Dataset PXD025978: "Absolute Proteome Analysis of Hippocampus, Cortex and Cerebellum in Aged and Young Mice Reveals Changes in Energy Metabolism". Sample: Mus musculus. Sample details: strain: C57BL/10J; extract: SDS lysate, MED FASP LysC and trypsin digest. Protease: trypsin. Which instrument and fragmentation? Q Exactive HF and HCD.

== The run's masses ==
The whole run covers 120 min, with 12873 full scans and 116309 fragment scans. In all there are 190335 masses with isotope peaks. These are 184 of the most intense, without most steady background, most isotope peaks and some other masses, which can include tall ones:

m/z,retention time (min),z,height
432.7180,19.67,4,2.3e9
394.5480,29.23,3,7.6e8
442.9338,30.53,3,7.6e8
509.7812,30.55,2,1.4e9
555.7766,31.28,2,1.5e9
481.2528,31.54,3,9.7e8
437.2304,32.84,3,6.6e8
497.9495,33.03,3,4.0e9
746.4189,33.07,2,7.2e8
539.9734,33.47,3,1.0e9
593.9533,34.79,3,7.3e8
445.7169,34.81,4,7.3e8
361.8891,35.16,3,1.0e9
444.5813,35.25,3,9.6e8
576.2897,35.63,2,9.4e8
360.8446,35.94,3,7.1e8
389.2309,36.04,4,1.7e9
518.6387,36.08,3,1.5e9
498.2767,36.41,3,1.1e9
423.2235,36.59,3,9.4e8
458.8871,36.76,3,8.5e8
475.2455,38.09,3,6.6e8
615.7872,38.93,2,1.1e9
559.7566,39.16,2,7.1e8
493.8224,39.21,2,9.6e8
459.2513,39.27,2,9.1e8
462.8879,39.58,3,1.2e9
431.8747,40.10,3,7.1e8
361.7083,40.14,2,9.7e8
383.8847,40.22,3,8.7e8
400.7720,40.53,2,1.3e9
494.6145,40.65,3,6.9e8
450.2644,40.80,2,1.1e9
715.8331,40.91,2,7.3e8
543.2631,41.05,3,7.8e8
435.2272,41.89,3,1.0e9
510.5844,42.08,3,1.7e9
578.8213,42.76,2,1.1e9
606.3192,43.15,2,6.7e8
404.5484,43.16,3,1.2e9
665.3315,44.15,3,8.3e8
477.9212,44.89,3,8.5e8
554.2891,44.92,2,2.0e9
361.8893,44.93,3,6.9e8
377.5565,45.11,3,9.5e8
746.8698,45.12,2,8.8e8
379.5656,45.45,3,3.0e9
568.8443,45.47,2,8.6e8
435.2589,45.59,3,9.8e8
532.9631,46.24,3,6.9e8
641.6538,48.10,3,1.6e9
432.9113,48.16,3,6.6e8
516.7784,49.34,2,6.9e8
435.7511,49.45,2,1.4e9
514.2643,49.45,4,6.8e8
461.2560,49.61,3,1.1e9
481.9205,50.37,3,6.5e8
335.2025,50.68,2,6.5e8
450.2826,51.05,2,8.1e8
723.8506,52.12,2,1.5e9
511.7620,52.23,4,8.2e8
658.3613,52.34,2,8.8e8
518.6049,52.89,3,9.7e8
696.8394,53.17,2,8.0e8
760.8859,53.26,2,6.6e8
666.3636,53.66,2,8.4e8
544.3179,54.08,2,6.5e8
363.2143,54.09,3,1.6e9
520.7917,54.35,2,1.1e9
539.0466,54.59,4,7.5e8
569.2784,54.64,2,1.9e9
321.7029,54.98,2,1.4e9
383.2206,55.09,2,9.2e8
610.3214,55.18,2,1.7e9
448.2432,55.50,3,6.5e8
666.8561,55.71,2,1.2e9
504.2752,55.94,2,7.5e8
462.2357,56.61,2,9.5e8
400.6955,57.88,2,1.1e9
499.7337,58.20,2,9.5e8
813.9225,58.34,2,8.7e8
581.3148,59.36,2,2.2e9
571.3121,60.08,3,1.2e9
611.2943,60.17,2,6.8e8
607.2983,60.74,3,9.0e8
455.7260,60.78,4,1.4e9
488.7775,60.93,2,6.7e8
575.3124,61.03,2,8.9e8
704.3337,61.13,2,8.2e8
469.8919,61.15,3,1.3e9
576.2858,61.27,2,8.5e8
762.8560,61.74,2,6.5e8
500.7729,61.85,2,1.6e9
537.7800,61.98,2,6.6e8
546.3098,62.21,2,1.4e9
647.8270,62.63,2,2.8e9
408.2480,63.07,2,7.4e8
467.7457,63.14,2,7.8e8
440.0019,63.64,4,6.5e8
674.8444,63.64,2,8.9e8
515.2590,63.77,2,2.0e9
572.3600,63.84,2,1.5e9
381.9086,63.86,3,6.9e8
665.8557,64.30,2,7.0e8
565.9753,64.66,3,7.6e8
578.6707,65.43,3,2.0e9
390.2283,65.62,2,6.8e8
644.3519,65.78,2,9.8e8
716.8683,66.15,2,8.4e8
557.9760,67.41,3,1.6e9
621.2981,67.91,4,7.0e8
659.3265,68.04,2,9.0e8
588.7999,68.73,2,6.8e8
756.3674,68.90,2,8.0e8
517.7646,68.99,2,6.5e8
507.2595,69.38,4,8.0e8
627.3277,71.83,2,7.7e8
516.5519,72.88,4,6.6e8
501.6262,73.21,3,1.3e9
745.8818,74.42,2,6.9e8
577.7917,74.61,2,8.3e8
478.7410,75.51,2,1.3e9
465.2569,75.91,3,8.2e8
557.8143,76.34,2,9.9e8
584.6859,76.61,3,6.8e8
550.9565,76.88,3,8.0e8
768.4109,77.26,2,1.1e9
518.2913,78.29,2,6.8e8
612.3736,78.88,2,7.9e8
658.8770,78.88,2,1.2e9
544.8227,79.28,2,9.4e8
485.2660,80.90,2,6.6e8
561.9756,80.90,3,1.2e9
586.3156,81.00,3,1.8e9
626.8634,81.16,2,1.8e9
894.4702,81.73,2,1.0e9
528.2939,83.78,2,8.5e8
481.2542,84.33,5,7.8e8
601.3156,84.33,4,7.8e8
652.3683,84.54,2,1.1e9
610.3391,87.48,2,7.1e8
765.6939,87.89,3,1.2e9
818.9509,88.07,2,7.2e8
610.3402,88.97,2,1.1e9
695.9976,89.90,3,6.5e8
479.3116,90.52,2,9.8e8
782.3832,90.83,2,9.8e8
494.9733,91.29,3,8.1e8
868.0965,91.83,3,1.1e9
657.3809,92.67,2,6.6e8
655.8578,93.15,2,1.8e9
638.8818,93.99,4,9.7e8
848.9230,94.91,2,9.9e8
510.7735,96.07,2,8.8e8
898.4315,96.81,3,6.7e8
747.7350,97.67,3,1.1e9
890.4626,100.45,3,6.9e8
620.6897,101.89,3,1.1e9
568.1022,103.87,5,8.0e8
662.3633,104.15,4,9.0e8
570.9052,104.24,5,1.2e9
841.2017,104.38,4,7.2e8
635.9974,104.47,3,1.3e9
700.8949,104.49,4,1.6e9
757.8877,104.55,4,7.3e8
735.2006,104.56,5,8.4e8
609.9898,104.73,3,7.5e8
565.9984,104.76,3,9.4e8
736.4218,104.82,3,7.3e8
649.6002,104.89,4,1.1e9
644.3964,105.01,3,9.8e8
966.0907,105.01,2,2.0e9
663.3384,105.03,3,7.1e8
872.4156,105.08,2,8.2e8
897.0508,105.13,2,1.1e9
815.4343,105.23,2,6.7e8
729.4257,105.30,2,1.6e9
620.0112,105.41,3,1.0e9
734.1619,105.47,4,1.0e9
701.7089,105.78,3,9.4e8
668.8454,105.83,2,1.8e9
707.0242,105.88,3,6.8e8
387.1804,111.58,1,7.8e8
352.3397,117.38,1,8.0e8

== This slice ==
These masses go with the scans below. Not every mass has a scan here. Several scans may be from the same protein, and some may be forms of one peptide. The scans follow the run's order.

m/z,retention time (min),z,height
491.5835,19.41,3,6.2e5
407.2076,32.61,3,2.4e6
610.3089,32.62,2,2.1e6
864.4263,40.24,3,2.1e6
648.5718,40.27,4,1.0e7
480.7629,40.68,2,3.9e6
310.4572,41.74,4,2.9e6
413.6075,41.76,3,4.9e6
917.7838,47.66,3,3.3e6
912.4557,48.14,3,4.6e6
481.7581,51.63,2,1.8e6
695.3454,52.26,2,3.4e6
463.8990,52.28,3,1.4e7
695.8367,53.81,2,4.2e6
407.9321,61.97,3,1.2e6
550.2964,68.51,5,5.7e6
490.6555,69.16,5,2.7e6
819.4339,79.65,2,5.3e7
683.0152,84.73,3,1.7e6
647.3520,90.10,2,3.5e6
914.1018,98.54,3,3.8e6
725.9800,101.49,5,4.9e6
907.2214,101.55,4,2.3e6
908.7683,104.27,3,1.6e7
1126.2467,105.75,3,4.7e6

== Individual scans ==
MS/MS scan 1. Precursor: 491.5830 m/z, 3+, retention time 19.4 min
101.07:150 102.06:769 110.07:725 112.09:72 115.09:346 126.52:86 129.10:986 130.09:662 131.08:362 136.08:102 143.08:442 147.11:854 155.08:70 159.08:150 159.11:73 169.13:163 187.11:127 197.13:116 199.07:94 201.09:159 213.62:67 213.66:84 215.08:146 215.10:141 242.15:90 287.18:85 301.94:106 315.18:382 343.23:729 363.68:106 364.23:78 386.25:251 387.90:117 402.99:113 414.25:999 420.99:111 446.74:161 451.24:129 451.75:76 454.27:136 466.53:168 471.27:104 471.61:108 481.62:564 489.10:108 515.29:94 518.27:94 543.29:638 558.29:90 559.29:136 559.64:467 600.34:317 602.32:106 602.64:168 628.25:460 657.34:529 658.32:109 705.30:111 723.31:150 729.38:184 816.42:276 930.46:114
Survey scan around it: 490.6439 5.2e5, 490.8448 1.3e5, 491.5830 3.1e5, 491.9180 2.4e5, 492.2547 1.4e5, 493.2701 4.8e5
ID: RSAVENSEEQPVK (very strong, 99%)
What each peak is: 101.07 [Imm-Q], 102.06 [Imm-E], 112.09 [Imm-R-NH3], 129.10 [y(1)-H2O], 130.09 [y(1)-NH3], 147.11 [y(1)], 287.18 [a(3)], 315.18 [b(3)], 343.23 [y(3)], 363.68 [b(7)-H2O++], 386.25 [a(4)], 414.25 [b(4)], 454.27 [y(4)-NH3], 515.29 [a(5)], 543.29 [b(5)], 600.34 [y(5)], 657.34 [b(6)], 729.38 [y(6)], 816.42 [y(7)], 930.46 [y(8)]

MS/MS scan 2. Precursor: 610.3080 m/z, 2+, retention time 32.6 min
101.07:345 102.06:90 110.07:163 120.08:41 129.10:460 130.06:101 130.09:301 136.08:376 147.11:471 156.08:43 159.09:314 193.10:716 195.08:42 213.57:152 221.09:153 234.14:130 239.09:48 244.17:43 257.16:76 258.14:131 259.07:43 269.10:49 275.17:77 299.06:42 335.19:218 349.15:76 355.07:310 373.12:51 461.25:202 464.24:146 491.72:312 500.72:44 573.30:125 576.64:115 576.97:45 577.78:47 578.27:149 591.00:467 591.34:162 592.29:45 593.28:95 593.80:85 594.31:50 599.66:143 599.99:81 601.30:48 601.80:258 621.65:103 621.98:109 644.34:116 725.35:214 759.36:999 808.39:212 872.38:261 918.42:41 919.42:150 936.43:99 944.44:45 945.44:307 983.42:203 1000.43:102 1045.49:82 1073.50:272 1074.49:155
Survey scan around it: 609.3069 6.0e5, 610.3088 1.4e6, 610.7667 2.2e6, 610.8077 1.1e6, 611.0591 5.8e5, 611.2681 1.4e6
ID: RSLSEADWQK (very strong, 99%)
What each peak is: 101.07 [Imm-Q], 102.06 [Imm-E], 129.10 [y(1)-H2O], 130.09 [y(1)-NH3], 147.11 [y(1)], 159.09 [Imm-W], 257.16 [y(2)-H2O], 258.14 [y(2)-NH3], 275.17 [y(2)], 461.25 [y(3)], 573.30 [b(5)], 601.30 [p-H2O++], 601.80 [p-NH3++], 644.34 [b(6)], 759.36 [b(7)], 945.44 [b(8)], 1045.49 [y(9)-H2O], 1073.50 [b(9)]

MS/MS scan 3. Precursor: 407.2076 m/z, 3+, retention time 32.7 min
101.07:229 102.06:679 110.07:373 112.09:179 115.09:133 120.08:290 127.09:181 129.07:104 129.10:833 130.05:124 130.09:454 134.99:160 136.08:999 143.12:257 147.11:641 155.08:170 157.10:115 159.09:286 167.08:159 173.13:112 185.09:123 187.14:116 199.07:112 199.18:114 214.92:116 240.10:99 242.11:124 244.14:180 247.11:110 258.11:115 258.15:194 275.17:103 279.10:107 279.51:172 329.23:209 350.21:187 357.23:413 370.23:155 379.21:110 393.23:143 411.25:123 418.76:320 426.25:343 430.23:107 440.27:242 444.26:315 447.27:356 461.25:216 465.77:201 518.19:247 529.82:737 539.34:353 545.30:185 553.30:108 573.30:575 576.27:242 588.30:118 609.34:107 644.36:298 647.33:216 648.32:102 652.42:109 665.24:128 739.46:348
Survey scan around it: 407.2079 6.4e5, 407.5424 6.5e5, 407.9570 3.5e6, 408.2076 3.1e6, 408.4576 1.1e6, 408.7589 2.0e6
Same neutral mass as scan 2, in a different charge state and at about the same time. The peaks in common include that scan's b(5), y(1), y(2) and y(3).
ID: RSLSEADWQK (very strong, 99%)
What each peak is: 101.07 [Imm-Q], 102.06 [Imm-E], 112.09 [Imm-R-NH3], 129.10 [y(1)-H2O], 130.09 [y(1)-NH3], 147.11 [y(1)], 159.09 [Imm-W], 244.14 [b(2)], 258.15 [y(2)-NH3], 275.17 [y(2)], 329.23 [a(3)], 357.23 [b(3)], 426.25 [b(4)-H2O], 444.26 [b(4)], 461.25 [y(3)], 545.30 [a(5)], 573.30 [b(5)], 576.27 [y(4)]

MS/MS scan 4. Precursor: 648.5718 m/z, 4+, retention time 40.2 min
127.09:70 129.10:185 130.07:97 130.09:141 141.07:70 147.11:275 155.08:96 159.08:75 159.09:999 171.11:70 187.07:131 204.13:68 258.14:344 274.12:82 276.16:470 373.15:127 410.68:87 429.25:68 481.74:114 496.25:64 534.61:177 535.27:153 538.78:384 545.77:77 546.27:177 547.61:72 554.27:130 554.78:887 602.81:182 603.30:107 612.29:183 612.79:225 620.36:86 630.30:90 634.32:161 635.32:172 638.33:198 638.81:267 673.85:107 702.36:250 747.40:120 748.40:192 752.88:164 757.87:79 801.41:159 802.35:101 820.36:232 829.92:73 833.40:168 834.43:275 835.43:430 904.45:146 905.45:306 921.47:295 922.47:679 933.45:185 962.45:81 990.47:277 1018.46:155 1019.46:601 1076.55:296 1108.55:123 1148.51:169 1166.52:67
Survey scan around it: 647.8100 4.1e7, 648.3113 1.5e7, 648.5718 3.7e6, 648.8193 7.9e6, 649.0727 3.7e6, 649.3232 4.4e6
ID: GERGYP(+15.99)GSIGPTGAAGAP(+15.99)GPHGSVGPAGK (weak, 40%); GERGYP(+15.99)GSIGPTGAAGAPGPH(+15.99)GSVGPAGK (very weak, 15%); GERGYP(+15.99)GSIGPTGAAGAPGP(+15.99)HGSVGPAGK (very weak, 15%)
What each peak is, assuming the first: 129.10 [y(1)-H2O], 130.09 [y(1)-NH3], 147.11 [y(1)], 159.08 [a(2)], 187.07 [b(2)], 204.13 [y(2)], 258.14 [y(3)-NH3], 410.68 [b(8)++], 429.25 [y(5)], 534.61 [y(19)+++], 535.27 [internal-PHGSVG], 538.78 [y(12)++], 602.81 [y(14)++], 634.32 [y(28)++++], 638.33 [y(15)++], 673.85 [y(16)++], 702.36 [y(17)++], 752.88 [y(18)++], 801.41 [y(19)++], 802.35 [b(8)-H2O], 820.36 [b(8)], 829.92 [y(20)++], 905.45 [a(9)], 921.47 [y(22)-NH3++], 933.45 [b(9)], 990.47 [b(10)], 1076.55 [y(12)]

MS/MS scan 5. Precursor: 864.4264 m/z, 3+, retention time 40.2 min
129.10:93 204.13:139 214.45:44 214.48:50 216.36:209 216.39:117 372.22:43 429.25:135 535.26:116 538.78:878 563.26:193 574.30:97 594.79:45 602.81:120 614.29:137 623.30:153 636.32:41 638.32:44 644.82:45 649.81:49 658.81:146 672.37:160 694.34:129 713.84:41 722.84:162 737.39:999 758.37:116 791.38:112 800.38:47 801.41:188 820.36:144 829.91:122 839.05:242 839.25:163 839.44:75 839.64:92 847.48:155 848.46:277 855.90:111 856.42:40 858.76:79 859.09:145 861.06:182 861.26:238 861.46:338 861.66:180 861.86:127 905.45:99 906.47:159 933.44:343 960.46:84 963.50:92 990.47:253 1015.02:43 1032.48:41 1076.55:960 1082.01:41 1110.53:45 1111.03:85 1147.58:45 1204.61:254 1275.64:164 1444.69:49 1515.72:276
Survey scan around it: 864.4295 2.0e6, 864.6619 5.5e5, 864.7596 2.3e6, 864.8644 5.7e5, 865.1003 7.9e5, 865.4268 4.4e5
ID: GERGYP(+15.99)GSIGPTGAAGAP(+15.99)GPHGSVGPAGK (moderate, 70%)
What each peak is: 129.10 [y(1)-H2O], 204.13 [y(2)], 372.22 [y(4)], 429.25 [y(5)], 535.26 [b(11)-H2O++], 538.78 [y(12)++], 563.26 [b(5)], 574.30 [y(13)++], 594.79 [b(12)++], 602.81 [y(14)++], 614.29 [b(13)-H2O++], 623.30 [b(13)++], 638.32 [y(15)++], 649.81 [b(14)-H2O++], 658.81 [b(14)++], 672.37 [y(8)], 694.34 [b(15)++], 713.84 [b(16)-H2O++], 722.84 [b(16)++], 758.37 [b(17)++], 801.41 [y(19)++], 820.36 [b(8)], 829.91 [y(20)++], 858.76 [p-NH3+++], 859.09 [p-NH3+++ isotope], 905.45 [a(9)], 906.47 [y(10)], 933.44 [b(9)], 960.46 [b(21)++], 963.50 [y(11)], 990.47 [b(10)], 1015.02 [y(24)++], 1032.48 [b(23)++], 1076.55 [y(12)], 1082.01 [b(24)++], 1110.53 [b(25)++], 1111.03 [b(25)++ isotope], 1147.58 [y(13)], 1204.61 [y(14)], 1275.64 [y(15)], 1444.69 [b(16)], 1515.72 [b(17)]

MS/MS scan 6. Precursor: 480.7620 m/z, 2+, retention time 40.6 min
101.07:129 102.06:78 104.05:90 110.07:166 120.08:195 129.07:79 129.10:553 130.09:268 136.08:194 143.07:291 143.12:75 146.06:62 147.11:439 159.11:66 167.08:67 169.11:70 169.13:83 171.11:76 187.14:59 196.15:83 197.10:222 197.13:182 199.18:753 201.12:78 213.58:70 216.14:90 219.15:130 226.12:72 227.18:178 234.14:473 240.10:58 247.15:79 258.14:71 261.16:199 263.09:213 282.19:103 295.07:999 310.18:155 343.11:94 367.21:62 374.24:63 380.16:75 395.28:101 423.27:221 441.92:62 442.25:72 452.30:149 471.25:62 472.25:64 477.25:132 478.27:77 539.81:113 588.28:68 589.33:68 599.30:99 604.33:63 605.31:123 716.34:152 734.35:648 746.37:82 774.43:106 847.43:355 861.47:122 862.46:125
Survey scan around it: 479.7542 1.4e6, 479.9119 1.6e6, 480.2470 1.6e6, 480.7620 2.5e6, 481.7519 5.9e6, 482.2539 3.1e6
ID: IIEQCLNK (very strong, 99%)
What each peak is: 101.07 [Imm-Q], 102.06 [Imm-E], 129.10 [y(1)-H2O], 130.09 [y(1)-NH3], 147.11 [y(1)], 199.18 [a(2)], 227.18 [b(2)], 261.16 [y(2)], 374.24 [y(3)], 472.25 [p-NH3++], 477.25 [y(4)], 588.28 [y(5)-NH3], 605.31 [y(5)], 716.34 [y(6)-H2O], 734.35 [y(6)], 847.43 [y(7)]

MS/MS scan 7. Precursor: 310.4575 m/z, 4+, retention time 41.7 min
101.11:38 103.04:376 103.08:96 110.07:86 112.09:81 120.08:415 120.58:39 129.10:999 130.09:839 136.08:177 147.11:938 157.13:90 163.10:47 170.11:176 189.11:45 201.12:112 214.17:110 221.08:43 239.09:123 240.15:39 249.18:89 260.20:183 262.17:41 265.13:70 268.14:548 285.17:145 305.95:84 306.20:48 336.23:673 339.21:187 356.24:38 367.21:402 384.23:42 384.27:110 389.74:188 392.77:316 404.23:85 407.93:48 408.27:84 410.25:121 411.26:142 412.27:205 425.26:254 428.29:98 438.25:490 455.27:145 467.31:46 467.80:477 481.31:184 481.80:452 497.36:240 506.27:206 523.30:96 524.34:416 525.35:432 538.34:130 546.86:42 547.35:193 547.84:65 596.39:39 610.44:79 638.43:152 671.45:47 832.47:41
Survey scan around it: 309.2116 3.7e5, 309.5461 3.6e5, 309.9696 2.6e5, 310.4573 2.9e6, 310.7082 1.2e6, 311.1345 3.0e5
ID: QRVAIARAILK (very strong, 99%)
What each peak is: 101.11 [Imm-K], 112.09 [Imm-R-NH3], 129.10 [y(1)-H2O], 130.09 [y(1)-NH3], 147.11 [y(1)], 260.20 [y(2)], 268.14 [b(2)-NH3], 285.17 [b(2)], 305.95 [p-H2O++++], 306.20 [p-NH3++++], 336.23 [y(6)++], 356.24 [a(3)], 367.21 [b(3)-NH3], 389.74 [b(7)-NH3++], 392.77 [y(7)++], 412.27 [internal-AIAR], 425.26 [b(8)-NH3++], 428.29 [y(8)++], 438.25 [b(4)-NH3], 455.27 [b(4)], 481.31 [b(9)-H2O++], 481.80 [b(9)-NH3++], 538.34 [b(10)-NH3++], 546.86 [b(10)++], 671.45 [y(6)]

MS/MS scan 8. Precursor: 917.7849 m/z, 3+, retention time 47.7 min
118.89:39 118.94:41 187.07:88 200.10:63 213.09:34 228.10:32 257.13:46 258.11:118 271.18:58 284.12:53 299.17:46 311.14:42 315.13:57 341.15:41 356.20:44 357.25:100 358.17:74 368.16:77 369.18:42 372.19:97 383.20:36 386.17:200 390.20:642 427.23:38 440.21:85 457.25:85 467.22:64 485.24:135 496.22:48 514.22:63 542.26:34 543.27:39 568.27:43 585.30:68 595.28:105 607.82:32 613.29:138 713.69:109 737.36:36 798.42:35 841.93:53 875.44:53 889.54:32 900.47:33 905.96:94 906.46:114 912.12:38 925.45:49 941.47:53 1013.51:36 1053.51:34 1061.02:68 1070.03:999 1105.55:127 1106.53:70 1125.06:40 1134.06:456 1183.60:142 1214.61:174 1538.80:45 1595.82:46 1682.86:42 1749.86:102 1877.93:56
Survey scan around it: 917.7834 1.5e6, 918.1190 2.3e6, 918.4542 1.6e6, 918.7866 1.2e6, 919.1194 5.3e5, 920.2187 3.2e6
ID: GEAGAVGAP(+15.99)GSAGASGP(+15.99)GGLP(+15.99)GERGAAGIP(+15.99)GGK (weak, 40%)
What each peak is: 187.07 [b(2)], 200.10 [internal-AGA], 228.10 [internal-GP(+15.99)G], 257.13 [internal-GAAG], 258.11 [b(3)], 299.17 [internal-AGAV], 315.13 [b(4)], 356.20 [y(4)-H2O], 358.17 [a(5)], 368.16 [b(5)-H2O], 386.17 [b(5)], 467.22 [b(6)-H2O], 485.24 [b(6)], 542.26 [b(7)], 585.30 [a(8)], 595.28 [b(8)-H2O], 613.29 [b(8)], 798.42 [y(18)++], 841.93 [y(19)++], 905.96 [y(21)++], 906.46 [y(21)++ isotope], 941.47 [y(22)++], 1013.51 [y(24)++], 1061.02 [y(25)-H2O++], 1070.03 [y(25)++], 1105.55 [y(26)++], 1125.06 [y(27)-H2O++], 1134.06 [y(27)++], 1183.60 [y(28)++], 1538.80 [y(17)], 1595.82 [y(18)], 1682.86 [y(19)]

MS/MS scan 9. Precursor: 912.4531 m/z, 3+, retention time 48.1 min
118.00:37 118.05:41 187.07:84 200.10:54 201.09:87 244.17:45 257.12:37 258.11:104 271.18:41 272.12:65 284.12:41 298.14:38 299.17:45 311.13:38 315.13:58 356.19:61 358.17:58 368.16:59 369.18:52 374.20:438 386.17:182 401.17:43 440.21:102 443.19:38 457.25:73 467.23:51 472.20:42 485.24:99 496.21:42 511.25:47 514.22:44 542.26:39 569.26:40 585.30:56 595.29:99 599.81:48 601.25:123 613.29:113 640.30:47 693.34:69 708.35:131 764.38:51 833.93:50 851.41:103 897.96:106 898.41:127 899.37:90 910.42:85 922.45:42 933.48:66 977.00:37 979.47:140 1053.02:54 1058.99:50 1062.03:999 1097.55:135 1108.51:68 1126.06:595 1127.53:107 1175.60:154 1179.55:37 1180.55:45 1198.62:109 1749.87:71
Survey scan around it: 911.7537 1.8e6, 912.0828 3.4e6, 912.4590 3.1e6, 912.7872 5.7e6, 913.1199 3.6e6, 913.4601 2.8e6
ID: GEAGAVGAP(+15.99)GSAGASGPGGLP(+15.99)GERGAAGIP(+15.99)GGK (weak, 40%)
What each peak is: 187.07 [b(2)], 200.10 [internal-AGA], 201.09 [internal-EA], 257.12 [internal-GAAG], 258.11 [b(3)], 299.17 [internal-AGAV], 315.13 [b(4)], 356.19 [y(4)-H2O], 358.17 [a(5)], 368.16 [b(5)-H2O], 374.20 [y(4)], 386.17 [b(5)], 467.23 [b(6)-H2O], 485.24 [b(6)], 542.26 [b(7)], 585.30 [a(8)], 595.29 [b(8)-H2O], 599.81 [y(13)++], 613.29 [b(8)], 833.93 [y(19)++], 897.96 [y(21)++], 933.48 [y(22)++], 977.00 [y(23)++], 1053.02 [y(25)-H2O++], 1062.03 [y(25)++], 1097.55 [y(26)++], 1126.06 [y(27)++], 1175.60 [y(28)++], 1198.62 [y(13)]

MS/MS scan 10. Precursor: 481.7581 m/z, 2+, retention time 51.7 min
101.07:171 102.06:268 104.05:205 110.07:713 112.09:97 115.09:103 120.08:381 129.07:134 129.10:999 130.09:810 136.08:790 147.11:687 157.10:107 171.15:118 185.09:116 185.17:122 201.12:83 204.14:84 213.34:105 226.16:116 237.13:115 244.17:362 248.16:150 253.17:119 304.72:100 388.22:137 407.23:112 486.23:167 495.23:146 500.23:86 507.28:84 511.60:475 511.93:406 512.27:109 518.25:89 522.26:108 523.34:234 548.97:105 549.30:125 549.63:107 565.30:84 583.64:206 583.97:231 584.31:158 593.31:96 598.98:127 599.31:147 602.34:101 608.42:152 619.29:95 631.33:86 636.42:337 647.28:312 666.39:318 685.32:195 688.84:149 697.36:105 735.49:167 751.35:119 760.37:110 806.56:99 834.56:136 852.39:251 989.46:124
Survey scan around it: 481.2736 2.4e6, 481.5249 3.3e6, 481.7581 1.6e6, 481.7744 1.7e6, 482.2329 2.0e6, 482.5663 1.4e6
ID: no peptide assigned
Several fragments fit a peptide of similar m/z: ERMTELYDYPK, 3+, precursor 482.23. Ions: 147.11 [y(1)], 244.17 [y(2)], 407.23 [y(3)], 522.26 [y(4)], 647.28 [b(5)], 685.32 [y(5)], 760.37 [b(6)]

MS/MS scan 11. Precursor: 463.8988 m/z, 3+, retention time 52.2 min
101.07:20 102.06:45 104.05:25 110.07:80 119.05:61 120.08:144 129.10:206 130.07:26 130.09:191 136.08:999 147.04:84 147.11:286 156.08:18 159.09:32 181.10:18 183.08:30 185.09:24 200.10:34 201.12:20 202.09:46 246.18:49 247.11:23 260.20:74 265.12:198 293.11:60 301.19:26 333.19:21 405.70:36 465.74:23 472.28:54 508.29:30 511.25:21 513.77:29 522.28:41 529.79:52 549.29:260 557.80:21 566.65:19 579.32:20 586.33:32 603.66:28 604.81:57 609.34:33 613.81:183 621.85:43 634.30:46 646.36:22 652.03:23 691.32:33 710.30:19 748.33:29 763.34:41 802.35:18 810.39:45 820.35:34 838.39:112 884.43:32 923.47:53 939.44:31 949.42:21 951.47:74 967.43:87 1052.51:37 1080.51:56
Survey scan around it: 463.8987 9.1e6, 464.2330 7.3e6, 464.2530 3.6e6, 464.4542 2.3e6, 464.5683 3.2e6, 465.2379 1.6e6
ID: YEAQRYDGFLK (very strong, 99%)
What each peak is: 101.07 [Imm-Q], 102.06 [Imm-E], 120.08 [Imm-F], 129.10 [y(1)-H2O], 130.09 [y(1)-NH3], 136.08 [Imm-Y], 147.11 [y(1)], 200.10 [internal-AQ], 260.20 [y(2)], 265.12 [a(2)], 293.11 [b(2)], 513.77 [y(8)++], 549.29 [y(9)++], 604.81 [y(10)-H2O++], 613.81 [y(10)++]

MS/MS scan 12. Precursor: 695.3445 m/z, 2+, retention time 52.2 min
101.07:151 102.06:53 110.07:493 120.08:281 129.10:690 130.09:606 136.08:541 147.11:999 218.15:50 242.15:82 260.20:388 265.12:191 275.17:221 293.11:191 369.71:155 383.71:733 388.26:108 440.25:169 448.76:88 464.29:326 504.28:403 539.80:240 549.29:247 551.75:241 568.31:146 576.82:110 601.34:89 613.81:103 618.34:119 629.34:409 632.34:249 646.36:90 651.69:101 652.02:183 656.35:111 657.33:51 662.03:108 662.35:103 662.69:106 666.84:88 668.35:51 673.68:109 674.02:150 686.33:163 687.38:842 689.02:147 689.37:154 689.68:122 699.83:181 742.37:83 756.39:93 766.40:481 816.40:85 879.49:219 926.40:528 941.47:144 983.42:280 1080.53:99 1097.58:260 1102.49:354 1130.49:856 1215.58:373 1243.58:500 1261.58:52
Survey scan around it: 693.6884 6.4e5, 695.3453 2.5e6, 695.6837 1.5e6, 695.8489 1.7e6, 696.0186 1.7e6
Same neutral mass as scan 11, at another charge and at about the same time. Recurring here: that scan's b(2), y(1), y(2), y(9)++ and y(10)++.
ID: YEAQRYDGFLK (very strong, 99%)
What each peak is: 101.07 [Imm-Q], 102.06 [Imm-E], 120.08 [Imm-F], 129.10 [y(1)-H2O], 130.09 [y(1)-NH3], 136.08 [Imm-Y], 147.11 [y(1)], 260.20 [y(2)], 265.12 [a(2)], 293.11 [b(2)], 464.29 [y(4)], 549.29 [y(9)++], 613.81 [y(10)++], 686.33 [p-H2O++], 742.37 [y(6)], 926.40 [b(7)], 983.42 [b(8)], 1080.53 [y(9)-NH3], 1097.58 [y(9)], 1102.49 [a(9)], 1130.49 [b(9)], 1215.58 [a(10)], 1243.58 [b(10)]

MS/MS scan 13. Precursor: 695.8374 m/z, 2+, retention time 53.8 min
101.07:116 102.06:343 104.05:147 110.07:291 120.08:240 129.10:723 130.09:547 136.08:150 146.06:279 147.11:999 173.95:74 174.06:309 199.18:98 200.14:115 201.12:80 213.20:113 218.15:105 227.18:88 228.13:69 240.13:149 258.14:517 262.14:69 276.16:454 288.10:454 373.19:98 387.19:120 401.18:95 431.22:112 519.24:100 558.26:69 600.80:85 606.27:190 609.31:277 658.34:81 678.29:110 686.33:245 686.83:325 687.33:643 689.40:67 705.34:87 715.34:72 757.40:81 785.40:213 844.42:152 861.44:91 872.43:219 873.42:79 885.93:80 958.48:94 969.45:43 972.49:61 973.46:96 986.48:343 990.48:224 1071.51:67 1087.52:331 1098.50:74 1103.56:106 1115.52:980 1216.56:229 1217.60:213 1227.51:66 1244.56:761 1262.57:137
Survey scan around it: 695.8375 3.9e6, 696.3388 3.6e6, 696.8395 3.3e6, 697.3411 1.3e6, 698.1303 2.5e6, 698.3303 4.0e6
ID: (+42.01)-MNLERVSNEEK (very strong, 99%)
What each peak is: 102.06 [Imm-E], 104.05 [Imm-M], 129.10 [y(1)-H2O], 130.09 [y(1)-NH3], 146.06 [a(1)], 147.11 [y(1)], 174.06 [b(1)], 200.14 [internal-NL-CO], 228.13 [internal-NL], 258.14 [y(2)-H2O], 276.16 [y(2)], 288.10 [b(2)], 373.19 [a(3)], 387.19 [y(3)-H2O], 401.18 [b(3)], 431.22 [y(7)++], 519.24 [y(4)], 558.26 [b(9)++], 600.80 [y(10)-NH3++], 606.27 [y(5)], 609.31 [y(10)++], 686.33 [b(5)], 686.83 [p-H2O++], 687.33 [p-NH3++], 705.34 [y(6)], 757.40 [a(6)], 785.40 [b(6)], 844.42 [y(7)-NH3], 861.44 [y(7)], 872.43 [b(7)], 958.48 [a(8)], 969.45 [b(8)-NH3], 973.46 [y(8)-NH3], 986.48 [b(8)], 990.48 [y(8)], 1087.52 [a(9)], 1098.50 [b(9)-NH3], 1103.56 [y(9)], 1115.52 [b(9)], 1216.56 [a(10)], 1244.56 [b(10)]

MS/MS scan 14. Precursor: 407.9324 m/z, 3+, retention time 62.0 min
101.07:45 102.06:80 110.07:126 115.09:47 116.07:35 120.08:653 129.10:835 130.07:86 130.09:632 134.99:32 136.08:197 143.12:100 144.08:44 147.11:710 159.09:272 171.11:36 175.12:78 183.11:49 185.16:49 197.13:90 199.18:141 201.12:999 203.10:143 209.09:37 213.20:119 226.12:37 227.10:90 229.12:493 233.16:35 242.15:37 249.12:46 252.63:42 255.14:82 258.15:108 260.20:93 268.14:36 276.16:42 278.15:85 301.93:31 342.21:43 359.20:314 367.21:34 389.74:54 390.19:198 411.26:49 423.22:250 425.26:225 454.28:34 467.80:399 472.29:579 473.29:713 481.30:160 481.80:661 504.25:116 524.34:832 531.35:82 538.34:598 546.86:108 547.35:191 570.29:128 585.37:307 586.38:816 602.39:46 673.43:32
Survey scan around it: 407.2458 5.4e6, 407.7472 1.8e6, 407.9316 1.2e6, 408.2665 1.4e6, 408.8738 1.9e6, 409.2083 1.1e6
Relative to scan 7, this peptide measures about 17.03 Da lighter. Shared peaks include scan 7's y(1) and y(2). Moved by the same mass, divided by the ion's charge: scan 7's b(2) to 268.14, b(10)++ to 538.34.
ID: (-17.03)-QRVAIARAILK (strong, 90%)
What each peak is: 101.07 [Imm-Q], 129.10 [y(1)-H2O], 130.09 [y(1)-NH3], 147.11 [y(1)], 260.20 [y(2)], 268.14 [b(2)], 367.21 [b(3)], 389.74 [b(7)++], 425.26 [b(8)++], 473.29 [b(9)-NH3++], 481.80 [b(9)++], 538.34 [b(10)++]

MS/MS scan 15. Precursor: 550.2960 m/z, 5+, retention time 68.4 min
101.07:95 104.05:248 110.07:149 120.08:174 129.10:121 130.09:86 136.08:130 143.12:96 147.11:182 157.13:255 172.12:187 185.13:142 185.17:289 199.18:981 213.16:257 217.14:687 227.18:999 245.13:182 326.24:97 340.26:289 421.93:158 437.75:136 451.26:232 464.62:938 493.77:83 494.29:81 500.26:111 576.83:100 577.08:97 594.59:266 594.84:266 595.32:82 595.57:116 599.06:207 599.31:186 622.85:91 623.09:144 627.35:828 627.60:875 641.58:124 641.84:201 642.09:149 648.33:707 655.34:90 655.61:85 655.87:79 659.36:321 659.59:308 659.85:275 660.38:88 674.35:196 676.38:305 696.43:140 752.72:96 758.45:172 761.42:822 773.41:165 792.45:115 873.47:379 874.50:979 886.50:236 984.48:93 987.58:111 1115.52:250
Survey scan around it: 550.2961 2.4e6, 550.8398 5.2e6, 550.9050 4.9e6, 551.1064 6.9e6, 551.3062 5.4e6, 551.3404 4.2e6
ID: LAGLHDAILRMPHGYDTQVGERGLK (strong, 90%)
What each peak is: 101.07 [Imm-Q], 104.05 [Imm-M], 110.07 [Imm-H], 129.10 [y(1)-H2O], 130.09 [y(1)-NH3], 136.08 [Imm-Y], 147.11 [y(1)], 157.13 [a(2)], 185.13 [b(2)], 494.29 [y(9)++], 752.72 [y(20)+++], 758.45 [y(7)], 886.50 [y(8)], 987.58 [y(9)]
Likely interfering peptide: LLIIGNSSVGK, 2+, precursor 550.84. Ions: 227.18 [b(2)], 340.26 [b(3)], 648.33 [y(7)], 761.42 [y(8)], 874.50 [y(9)]

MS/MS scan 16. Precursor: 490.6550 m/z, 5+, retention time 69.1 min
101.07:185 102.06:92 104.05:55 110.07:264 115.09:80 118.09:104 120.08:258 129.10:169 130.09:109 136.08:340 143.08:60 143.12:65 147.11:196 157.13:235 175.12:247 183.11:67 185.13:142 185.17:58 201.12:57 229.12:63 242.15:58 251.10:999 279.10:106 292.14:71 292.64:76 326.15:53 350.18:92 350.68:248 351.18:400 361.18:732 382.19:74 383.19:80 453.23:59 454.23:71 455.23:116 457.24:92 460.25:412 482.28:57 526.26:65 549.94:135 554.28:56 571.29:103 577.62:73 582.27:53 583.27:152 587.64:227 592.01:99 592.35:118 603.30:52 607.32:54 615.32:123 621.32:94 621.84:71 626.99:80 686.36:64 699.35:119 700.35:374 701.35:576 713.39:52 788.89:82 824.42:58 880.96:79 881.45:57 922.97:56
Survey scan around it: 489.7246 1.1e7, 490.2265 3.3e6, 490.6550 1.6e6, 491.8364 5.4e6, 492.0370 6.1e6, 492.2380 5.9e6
ID: LAGLHDAILRMPHGYDTQVGER (strong, 90%)
What each peak is: 101.07 [Imm-Q], 102.06 [Imm-E], 104.05 [Imm-M], 110.07 [Imm-H], 136.08 [Imm-Y], 157.13 [a(2)], 175.12 [y(1)], 185.13 [b(2)], 242.15 [b(3)], 292.14 [internal-PHG], 361.18 [y(3)], 460.25 [y(4)], 571.29 [y(5)-NH3], 587.64 [b(16)+++], 607.32 [b(6)], 621.32 [b(17)+++], 713.39 [b(13)++]

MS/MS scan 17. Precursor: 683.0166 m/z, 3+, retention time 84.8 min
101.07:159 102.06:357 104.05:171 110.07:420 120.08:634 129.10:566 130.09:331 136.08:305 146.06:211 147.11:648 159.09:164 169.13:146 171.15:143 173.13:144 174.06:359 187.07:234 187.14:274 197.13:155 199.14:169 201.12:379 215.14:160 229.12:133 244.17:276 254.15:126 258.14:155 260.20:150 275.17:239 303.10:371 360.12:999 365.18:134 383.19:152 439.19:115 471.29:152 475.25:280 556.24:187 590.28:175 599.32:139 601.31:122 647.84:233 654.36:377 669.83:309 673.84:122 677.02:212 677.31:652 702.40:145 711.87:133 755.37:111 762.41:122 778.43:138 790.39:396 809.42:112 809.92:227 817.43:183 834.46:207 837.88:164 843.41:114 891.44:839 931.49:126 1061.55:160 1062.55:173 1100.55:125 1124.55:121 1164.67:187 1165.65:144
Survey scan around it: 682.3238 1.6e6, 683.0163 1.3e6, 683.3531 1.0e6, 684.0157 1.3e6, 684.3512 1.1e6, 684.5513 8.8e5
ID: ETAHWKPPPWN(+0.98)DVDILK (very strong, 98%)
What each peak is: 102.06 [a(1)], 110.07 [Imm-H], 129.10 [y(1)-H2O], 130.09 [y(1)-NH3], 147.11 [y(1)], 159.09 [Imm-W], 187.14 [y(3)++], 260.20 [y(2)], 439.19 [b(4)], 599.32 [y(10)++], 647.84 [y(11)++], 677.02 [p-H2O+++], 702.40 [y(6)], 817.43 [y(7)], 837.88 [b(14)++], 1100.55 [y(9)]

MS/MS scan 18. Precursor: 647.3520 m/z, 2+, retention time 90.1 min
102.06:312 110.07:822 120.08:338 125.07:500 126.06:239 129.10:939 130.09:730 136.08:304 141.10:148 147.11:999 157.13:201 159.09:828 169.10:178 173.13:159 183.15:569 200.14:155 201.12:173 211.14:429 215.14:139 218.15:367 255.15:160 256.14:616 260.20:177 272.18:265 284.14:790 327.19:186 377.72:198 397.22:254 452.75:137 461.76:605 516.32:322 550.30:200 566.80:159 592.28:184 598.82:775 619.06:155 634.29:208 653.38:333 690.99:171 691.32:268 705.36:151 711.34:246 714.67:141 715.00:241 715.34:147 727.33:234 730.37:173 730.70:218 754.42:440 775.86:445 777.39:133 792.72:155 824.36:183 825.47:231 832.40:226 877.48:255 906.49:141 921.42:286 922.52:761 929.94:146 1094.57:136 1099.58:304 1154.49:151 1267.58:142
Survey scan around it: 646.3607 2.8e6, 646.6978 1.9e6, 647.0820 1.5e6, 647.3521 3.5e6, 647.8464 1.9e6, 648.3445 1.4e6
ID: PPPWNDVDILK (strong, 90%)
What each peak is: 129.10 [y(1)-H2O], 130.09 [y(1)-NH3], 147.11 [y(1)], 159.09 [Imm-W], 260.20 [y(2)], 550.30 [y(9)++], 592.28 [b(5)], 598.82 [y(10)++], 921.42 [b(8)], 1099.58 [y(9)]

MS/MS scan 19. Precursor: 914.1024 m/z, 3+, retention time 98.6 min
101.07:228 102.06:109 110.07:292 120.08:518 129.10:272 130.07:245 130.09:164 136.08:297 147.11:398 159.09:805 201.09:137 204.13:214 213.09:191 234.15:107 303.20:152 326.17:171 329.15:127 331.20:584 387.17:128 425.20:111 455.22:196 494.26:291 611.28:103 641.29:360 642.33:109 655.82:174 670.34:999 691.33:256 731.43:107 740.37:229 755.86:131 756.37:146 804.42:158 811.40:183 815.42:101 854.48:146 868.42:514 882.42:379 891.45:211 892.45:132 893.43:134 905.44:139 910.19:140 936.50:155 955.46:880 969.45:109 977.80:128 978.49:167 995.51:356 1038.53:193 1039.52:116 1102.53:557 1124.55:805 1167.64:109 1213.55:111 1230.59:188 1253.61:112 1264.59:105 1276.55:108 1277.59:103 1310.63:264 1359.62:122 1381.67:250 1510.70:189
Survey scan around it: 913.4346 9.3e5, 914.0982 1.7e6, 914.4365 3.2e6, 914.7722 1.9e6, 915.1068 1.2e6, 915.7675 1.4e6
ID: ARQWQPDIEWAEQFSGAVM(+15.99)YPSK (very strong, 99%)
What each peak is: 101.07 [Imm-Q], 102.06 [Imm-E], 120.08 [Imm-F], 129.10 [y(1)-H2O], 130.09 [y(1)-NH3], 136.08 [Imm-Y], 147.11 [y(1)], 159.09 [Imm-W], 201.09 [internal-AE], 213.09 [internal-PD], 234.15 [y(2)], 326.17 [internal-PDI], 329.15 [internal-AEQ], 331.20 [y(3)], 387.17 [internal-EWA], 455.22 [internal-PDIE], 494.26 [y(4)], 641.29 [y(5)], 655.82 [b(10)++], 670.34 [b(5)], 691.33 [b(11)++], 740.37 [y(6)], 755.86 [b(12)++], 804.42 [y(8)-CH4SO], 811.40 [y(7)], 868.42 [y(8)], 882.42 [b(7)], 891.45 [y(9)-CH4SO], 893.43 [b(14)++], 955.46 [y(9)], 978.49 [b(8)-NH3], 995.51 [b(8)], 1038.53 [y(10)-CH4SO], 1102.53 [y(10)], 1124.55 [b(9)], 1213.55 [y(11)-NH3], 1230.59 [y(11)], 1310.63 [b(10)], 1359.62 [y(12)], 1381.67 [b(11)], 1510.70 [b(12)]

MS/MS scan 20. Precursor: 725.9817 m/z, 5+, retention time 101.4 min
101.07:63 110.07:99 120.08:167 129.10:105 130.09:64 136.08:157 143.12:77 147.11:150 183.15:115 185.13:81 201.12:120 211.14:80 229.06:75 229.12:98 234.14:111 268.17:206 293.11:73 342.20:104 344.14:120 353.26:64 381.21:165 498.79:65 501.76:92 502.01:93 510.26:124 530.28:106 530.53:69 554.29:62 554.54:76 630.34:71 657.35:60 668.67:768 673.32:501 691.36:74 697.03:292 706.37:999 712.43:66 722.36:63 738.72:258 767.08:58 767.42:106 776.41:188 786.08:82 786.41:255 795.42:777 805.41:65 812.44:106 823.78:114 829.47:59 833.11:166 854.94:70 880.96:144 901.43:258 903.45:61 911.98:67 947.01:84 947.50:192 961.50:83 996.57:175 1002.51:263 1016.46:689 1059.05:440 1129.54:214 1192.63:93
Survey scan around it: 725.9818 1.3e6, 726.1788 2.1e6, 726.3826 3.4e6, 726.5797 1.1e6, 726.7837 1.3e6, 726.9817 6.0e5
ID: VSGARMHAAYIRPGGVHQDLPLGLLDDIYEFSK (very strong, 99%)
What each peak is: 101.07 [Imm-Q], 110.07 [Imm-H], 120.08 [Imm-F], 129.10 [y(1)-H2O], 130.09 [y(1)-NH3], 136.08 [Imm-Y], 147.11 [y(1)], 183.15 [internal-LP-CO], 201.12 [internal-DL-CO], 211.14 [internal-LP], 229.12 [internal-DL], 234.14 [y(2)], 268.17 [internal-PLG], 293.11 [internal-YE], 342.20 [internal-LLD], 344.14 [internal-LDD], 381.21 [y(3)], 510.26 [y(4)], 630.34 [b(18)+++], 657.35 [b(12)++], 668.67 [b(19)+++], 673.32 [y(5)], 706.37 [b(20)+++], 738.72 [b(21)+++], 776.41 [b(22)+++], 795.42 [b(23)+++], 812.44 [b(16)++], 833.11 [b(24)+++], 880.96 [b(17)++], 901.43 [y(7)], 947.50 [b(27)+++], 1002.51 [b(19)++], 1016.46 [y(8)], 1059.05 [b(20)++], 1129.54 [y(9)], 1192.63 [b(23)++]

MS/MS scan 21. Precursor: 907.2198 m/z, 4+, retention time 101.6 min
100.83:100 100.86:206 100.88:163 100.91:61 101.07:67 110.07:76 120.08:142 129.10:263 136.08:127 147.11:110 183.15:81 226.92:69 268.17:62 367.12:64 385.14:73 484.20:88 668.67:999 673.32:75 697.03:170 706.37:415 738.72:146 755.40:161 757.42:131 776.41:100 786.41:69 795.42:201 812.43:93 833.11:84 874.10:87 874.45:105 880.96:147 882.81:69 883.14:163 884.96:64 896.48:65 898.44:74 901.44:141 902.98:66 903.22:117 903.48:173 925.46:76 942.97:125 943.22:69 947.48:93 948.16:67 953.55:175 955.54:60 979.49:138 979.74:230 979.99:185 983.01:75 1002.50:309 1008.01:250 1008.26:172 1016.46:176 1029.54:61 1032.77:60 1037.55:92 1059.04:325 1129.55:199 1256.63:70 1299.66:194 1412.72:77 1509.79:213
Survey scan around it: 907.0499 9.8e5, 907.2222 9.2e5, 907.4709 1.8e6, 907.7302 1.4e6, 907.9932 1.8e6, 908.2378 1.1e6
Same neutral mass as scan 20, at another charge and at about the same time. Shared peaks include that scan's b(23)+++, b(24)+++, b(27)+++, y(1), y(5), y(7), y(8) and y(9).
ID: VSGARMHAAYIRPGGVHQDLPLGLLDDIYEFSK (strong, 90%)
What each peak is: 101.07 [Imm-Q], 110.07 [Imm-H], 120.08 [Imm-F], 129.10 [y(1)-H2O], 136.08 [Imm-Y], 147.11 [y(1)], 268.17 [internal-PLG], 668.67 [b(19)+++], 673.32 [y(5)], 706.37 [b(20)+++], 738.72 [b(21)+++], 755.40 [y(13)++], 776.41 [b(22)+++], 786.41 [y(6)], 795.42 [b(23)+++], 812.43 [b(16)++], 833.11 [b(24)+++], 880.96 [b(17)++], 901.44 [y(7)], 902.98 [p-NH3++++], 903.22 [p-NH3++++ isotope], 903.48 [p-NH3++++ 2nd isotope], 947.48 [b(27)+++], 1002.50 [b(19)++], 1016.46 [y(8)], 1059.04 [b(20)++], 1129.55 [y(9)], 1299.66 [y(11)], 1412.72 [y(12)], 1509.79 [y(13)]

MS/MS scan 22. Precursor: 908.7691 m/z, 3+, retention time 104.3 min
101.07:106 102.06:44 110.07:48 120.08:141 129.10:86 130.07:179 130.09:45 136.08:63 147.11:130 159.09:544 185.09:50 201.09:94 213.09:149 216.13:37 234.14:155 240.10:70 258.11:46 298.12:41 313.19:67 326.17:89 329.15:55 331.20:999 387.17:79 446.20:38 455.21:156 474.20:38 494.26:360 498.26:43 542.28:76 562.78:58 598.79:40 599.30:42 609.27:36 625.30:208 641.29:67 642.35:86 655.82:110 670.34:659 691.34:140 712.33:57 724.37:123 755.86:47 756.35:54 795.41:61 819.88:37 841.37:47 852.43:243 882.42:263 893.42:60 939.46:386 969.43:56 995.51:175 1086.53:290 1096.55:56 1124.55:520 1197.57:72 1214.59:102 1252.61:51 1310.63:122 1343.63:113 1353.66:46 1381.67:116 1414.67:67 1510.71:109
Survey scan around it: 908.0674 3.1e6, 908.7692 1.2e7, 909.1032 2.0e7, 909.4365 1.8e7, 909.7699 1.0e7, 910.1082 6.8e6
Against scan 19, this peptide measures about 16.00 Da lighter. Recurring here: scan 19's b(11)++, b(12), b(12)++, b(14)++, y(1), y(2), y(3) and y(4). Moved by the same mass: scan 19's y(5) to 625.30, y(6) to 724.37, y(7) to 795.41, y(8) to 852.43, y(9) to 939.46.
ID: ARQWQPDIEWAEQFSGAVMYPSK (very strong, 99%)
What each peak is: 101.07 [Imm-Q], 102.06 [Imm-E], 120.08 [Imm-F], 129.10 [y(1)-H2O], 130.09 [y(1)-NH3], 136.08 [Imm-Y], 147.11 [y(1)], 159.09 [Imm-W], 185.09 [internal-PS], 201.09 [internal-AE], 213.09 [internal-PD], 216.13 [y(2)-H2O], 234.14 [y(2)], 240.10 [internal-EQ-H2O], 258.11 [internal-EQ], 313.19 [y(3)-H2O], 326.17 [internal-PDI], 329.15 [internal-AEQ], 331.20 [y(3)], 387.17 [internal-EWA], 455.21 [internal-PDIE], 494.26 [y(4)], 542.28 [b(4)], 562.78 [b(9)++], 598.79 [y(11)-H2O++], 625.30 [y(5)], 641.29 [internal-PDIEW], 642.35 [a(5)], 655.82 [b(10)++], 670.34 [b(5)], 691.34 [b(11)++], 712.33 [internal-PDIEWA], 724.37 [y(6)], 755.86 [b(12)++], 795.41 [y(7)], 819.88 [b(13)++], 852.43 [y(8)], 882.42 [b(7)], 893.42 [b(14)++], 939.46 [y(9)], 995.51 [b(8)], 1086.53 [y(10)], 1096.55 [a(9)], 1124.55 [b(9)], 1214.59 [y(11)], 1310.63 [b(10)], 1343.63 [y(12)], 1353.66 [a(11)], 1381.67 [b(11)], 1414.67 [y(13)], 1510.71 [b(12)]

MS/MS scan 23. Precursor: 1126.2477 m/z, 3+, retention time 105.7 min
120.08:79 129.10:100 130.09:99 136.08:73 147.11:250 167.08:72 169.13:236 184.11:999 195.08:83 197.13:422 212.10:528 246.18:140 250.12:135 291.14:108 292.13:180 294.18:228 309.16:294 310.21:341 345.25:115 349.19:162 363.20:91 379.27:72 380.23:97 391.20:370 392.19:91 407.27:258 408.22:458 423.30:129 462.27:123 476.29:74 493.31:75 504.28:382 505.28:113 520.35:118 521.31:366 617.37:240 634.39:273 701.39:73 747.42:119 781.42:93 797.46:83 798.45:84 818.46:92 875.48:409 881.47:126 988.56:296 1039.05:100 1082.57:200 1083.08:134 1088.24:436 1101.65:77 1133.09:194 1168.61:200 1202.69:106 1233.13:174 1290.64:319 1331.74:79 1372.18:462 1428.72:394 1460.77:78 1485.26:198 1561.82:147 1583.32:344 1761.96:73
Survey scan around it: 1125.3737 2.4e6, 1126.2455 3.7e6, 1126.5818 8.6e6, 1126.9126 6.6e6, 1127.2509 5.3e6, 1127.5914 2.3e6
ID: NPPVILYDEATSSLDSITEETILGAMRDVVK (very strong, 99%)
What each peak is: 129.10 [y(1)-H2O], 130.09 [y(1)-NH3], 136.08 [Imm-Y], 147.11 [y(1)], 169.13 [internal-PV-CO], 184.11 [a(2)], 195.08 [b(2)-NH3], 197.13 [internal-PV], 212.10 [b(2)], 246.18 [y(2)], 291.14 [b(3)-H2O], 292.13 [b(3)-NH3], 294.18 [internal-PPV], 309.16 [b(3)], 310.21 [internal-PVI], 345.25 [y(3)], 380.23 [a(4)], 391.20 [b(4)-NH3], 407.27 [internal-PPVI], 408.22 [b(4)], 423.30 [internal-PVIL], 493.31 [a(5)], 504.28 [b(5)-NH3], 520.35 [internal-PPVIL], 521.31 [b(5)], 617.37 [b(6)-NH3], 634.39 [b(6)], 701.39 [internal-PVILYD], 747.42 [y(6)], 781.42 [y(14)++], 797.46 [b(7)], 818.46 [y(7)], 875.48 [y(8)], 881.47 [y(16)++], 988.56 [y(9)], 1039.05 [y(19)++], 1082.57 [y(20)++], 1088.24 [y(30)+++], 1101.65 [y(10)], 1133.09 [y(21)++], 1168.61 [y(22)++], 1202.69 [y(11)], 1233.13 [y(23)++], 1290.64 [y(24)++], 1331.74 [y(12)], 1372.18 [y(25)++], 1428.72 [y(26)++], 1460.77 [y(13)], 1485.26 [y(27)++], 1561.82 [y(14)], 1583.32 [y(29)++], 1761.96 [y(16)]

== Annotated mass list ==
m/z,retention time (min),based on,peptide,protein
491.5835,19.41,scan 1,RSAVENSEEQPVK,Pxk
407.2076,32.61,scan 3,RSLSEADWQK,Msrb2
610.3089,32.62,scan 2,RSLSEADWQK,Msrb2
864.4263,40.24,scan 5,GERGYP(+15.99)GSIGPTGAAGAP(+15.99)GPHGSVGPAGK (uncertain),"Col1a2, if the peptide is right"
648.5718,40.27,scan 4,GERGYP(+15.99)GSIGPTGAAGAP(+15.99)GPHGSVGPAGK (only a guess),"Col1a2, if the peptide is right"
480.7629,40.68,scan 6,IIEQCLNK,Ndufs2
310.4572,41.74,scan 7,QRVAIARAILK,Abcb7
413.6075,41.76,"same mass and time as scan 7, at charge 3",QRVAIARAILK,Abcb7
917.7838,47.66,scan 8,GEAGAVGAP(+15.99)GSAGASGP(+15.99)GGLP(+15.99)GERGAAGIP(+15.99)GGK (only a guess),"Col1a2, if the peptide is right"
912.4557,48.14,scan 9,GEAGAVGAP(+15.99)GSAGASGPGGLP(+15.99)GERGAAGIP(+15.99)GGK (only a guess),"Col1a2, if the peptide is right"
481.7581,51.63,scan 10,unknown,-
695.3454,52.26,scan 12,YEAQRYDGFLK,Abcb7
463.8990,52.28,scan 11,YEAQRYDGFLK,Abcb7
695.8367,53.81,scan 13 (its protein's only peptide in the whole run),(+42.01)-MNLERVSNEEK,Psenen (rests on one peptide)
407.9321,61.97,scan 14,(-17.03)-QRVAIARAILK,Abcb7
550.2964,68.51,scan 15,LAGLHDAILRMPHGYDTQVGERGLK,Abcb7
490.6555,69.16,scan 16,LAGLHDAILRMPHGYDTQVGER,Abcb7
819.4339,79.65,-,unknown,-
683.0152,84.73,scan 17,ETAHWKPPPWN(+0.98)DVDILK,Ndufs2
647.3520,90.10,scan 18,PPPWNDVDILK,Ndufs2
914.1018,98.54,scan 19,ARQWQPDIEWAEQFSGAVM(+15.99)YPSK,Ndufs2
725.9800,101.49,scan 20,VSGARMHAAYIRPGGVHQDLPLGLLDDIYEFSK,Ndufs2
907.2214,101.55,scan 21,VSGARMHAAYIRPGGVHQDLPLGLLDDIYEFSK,Ndufs2
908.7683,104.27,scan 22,ARQWQPDIEWAEQFSGAVMYPSK,Ndufs2
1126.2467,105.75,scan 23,NPPVILYDEATSSLDSITEETILGAMRDVVK,Abcb7

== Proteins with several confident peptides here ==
- Scans 6, 17, 18, 19, 20, 21 and 22: 5 peptides of NADH dehydrogenase [ubiquinone] iron-sulfur protein 2, mitochondrial (Ndufs2, Q91WD5). These scans cover residues 34-73, 217-249 and 343-350 of its 463 residues.
- Scans 7, 11, 12, 14, 15, 16 and 23: 5 peptides of Iron-sulfur clusters transporter ABCB7, mitochondrial (Abcb7, Q61102). These scans cover residues 351-361, 584-608 and 615-656 of its 752 residues.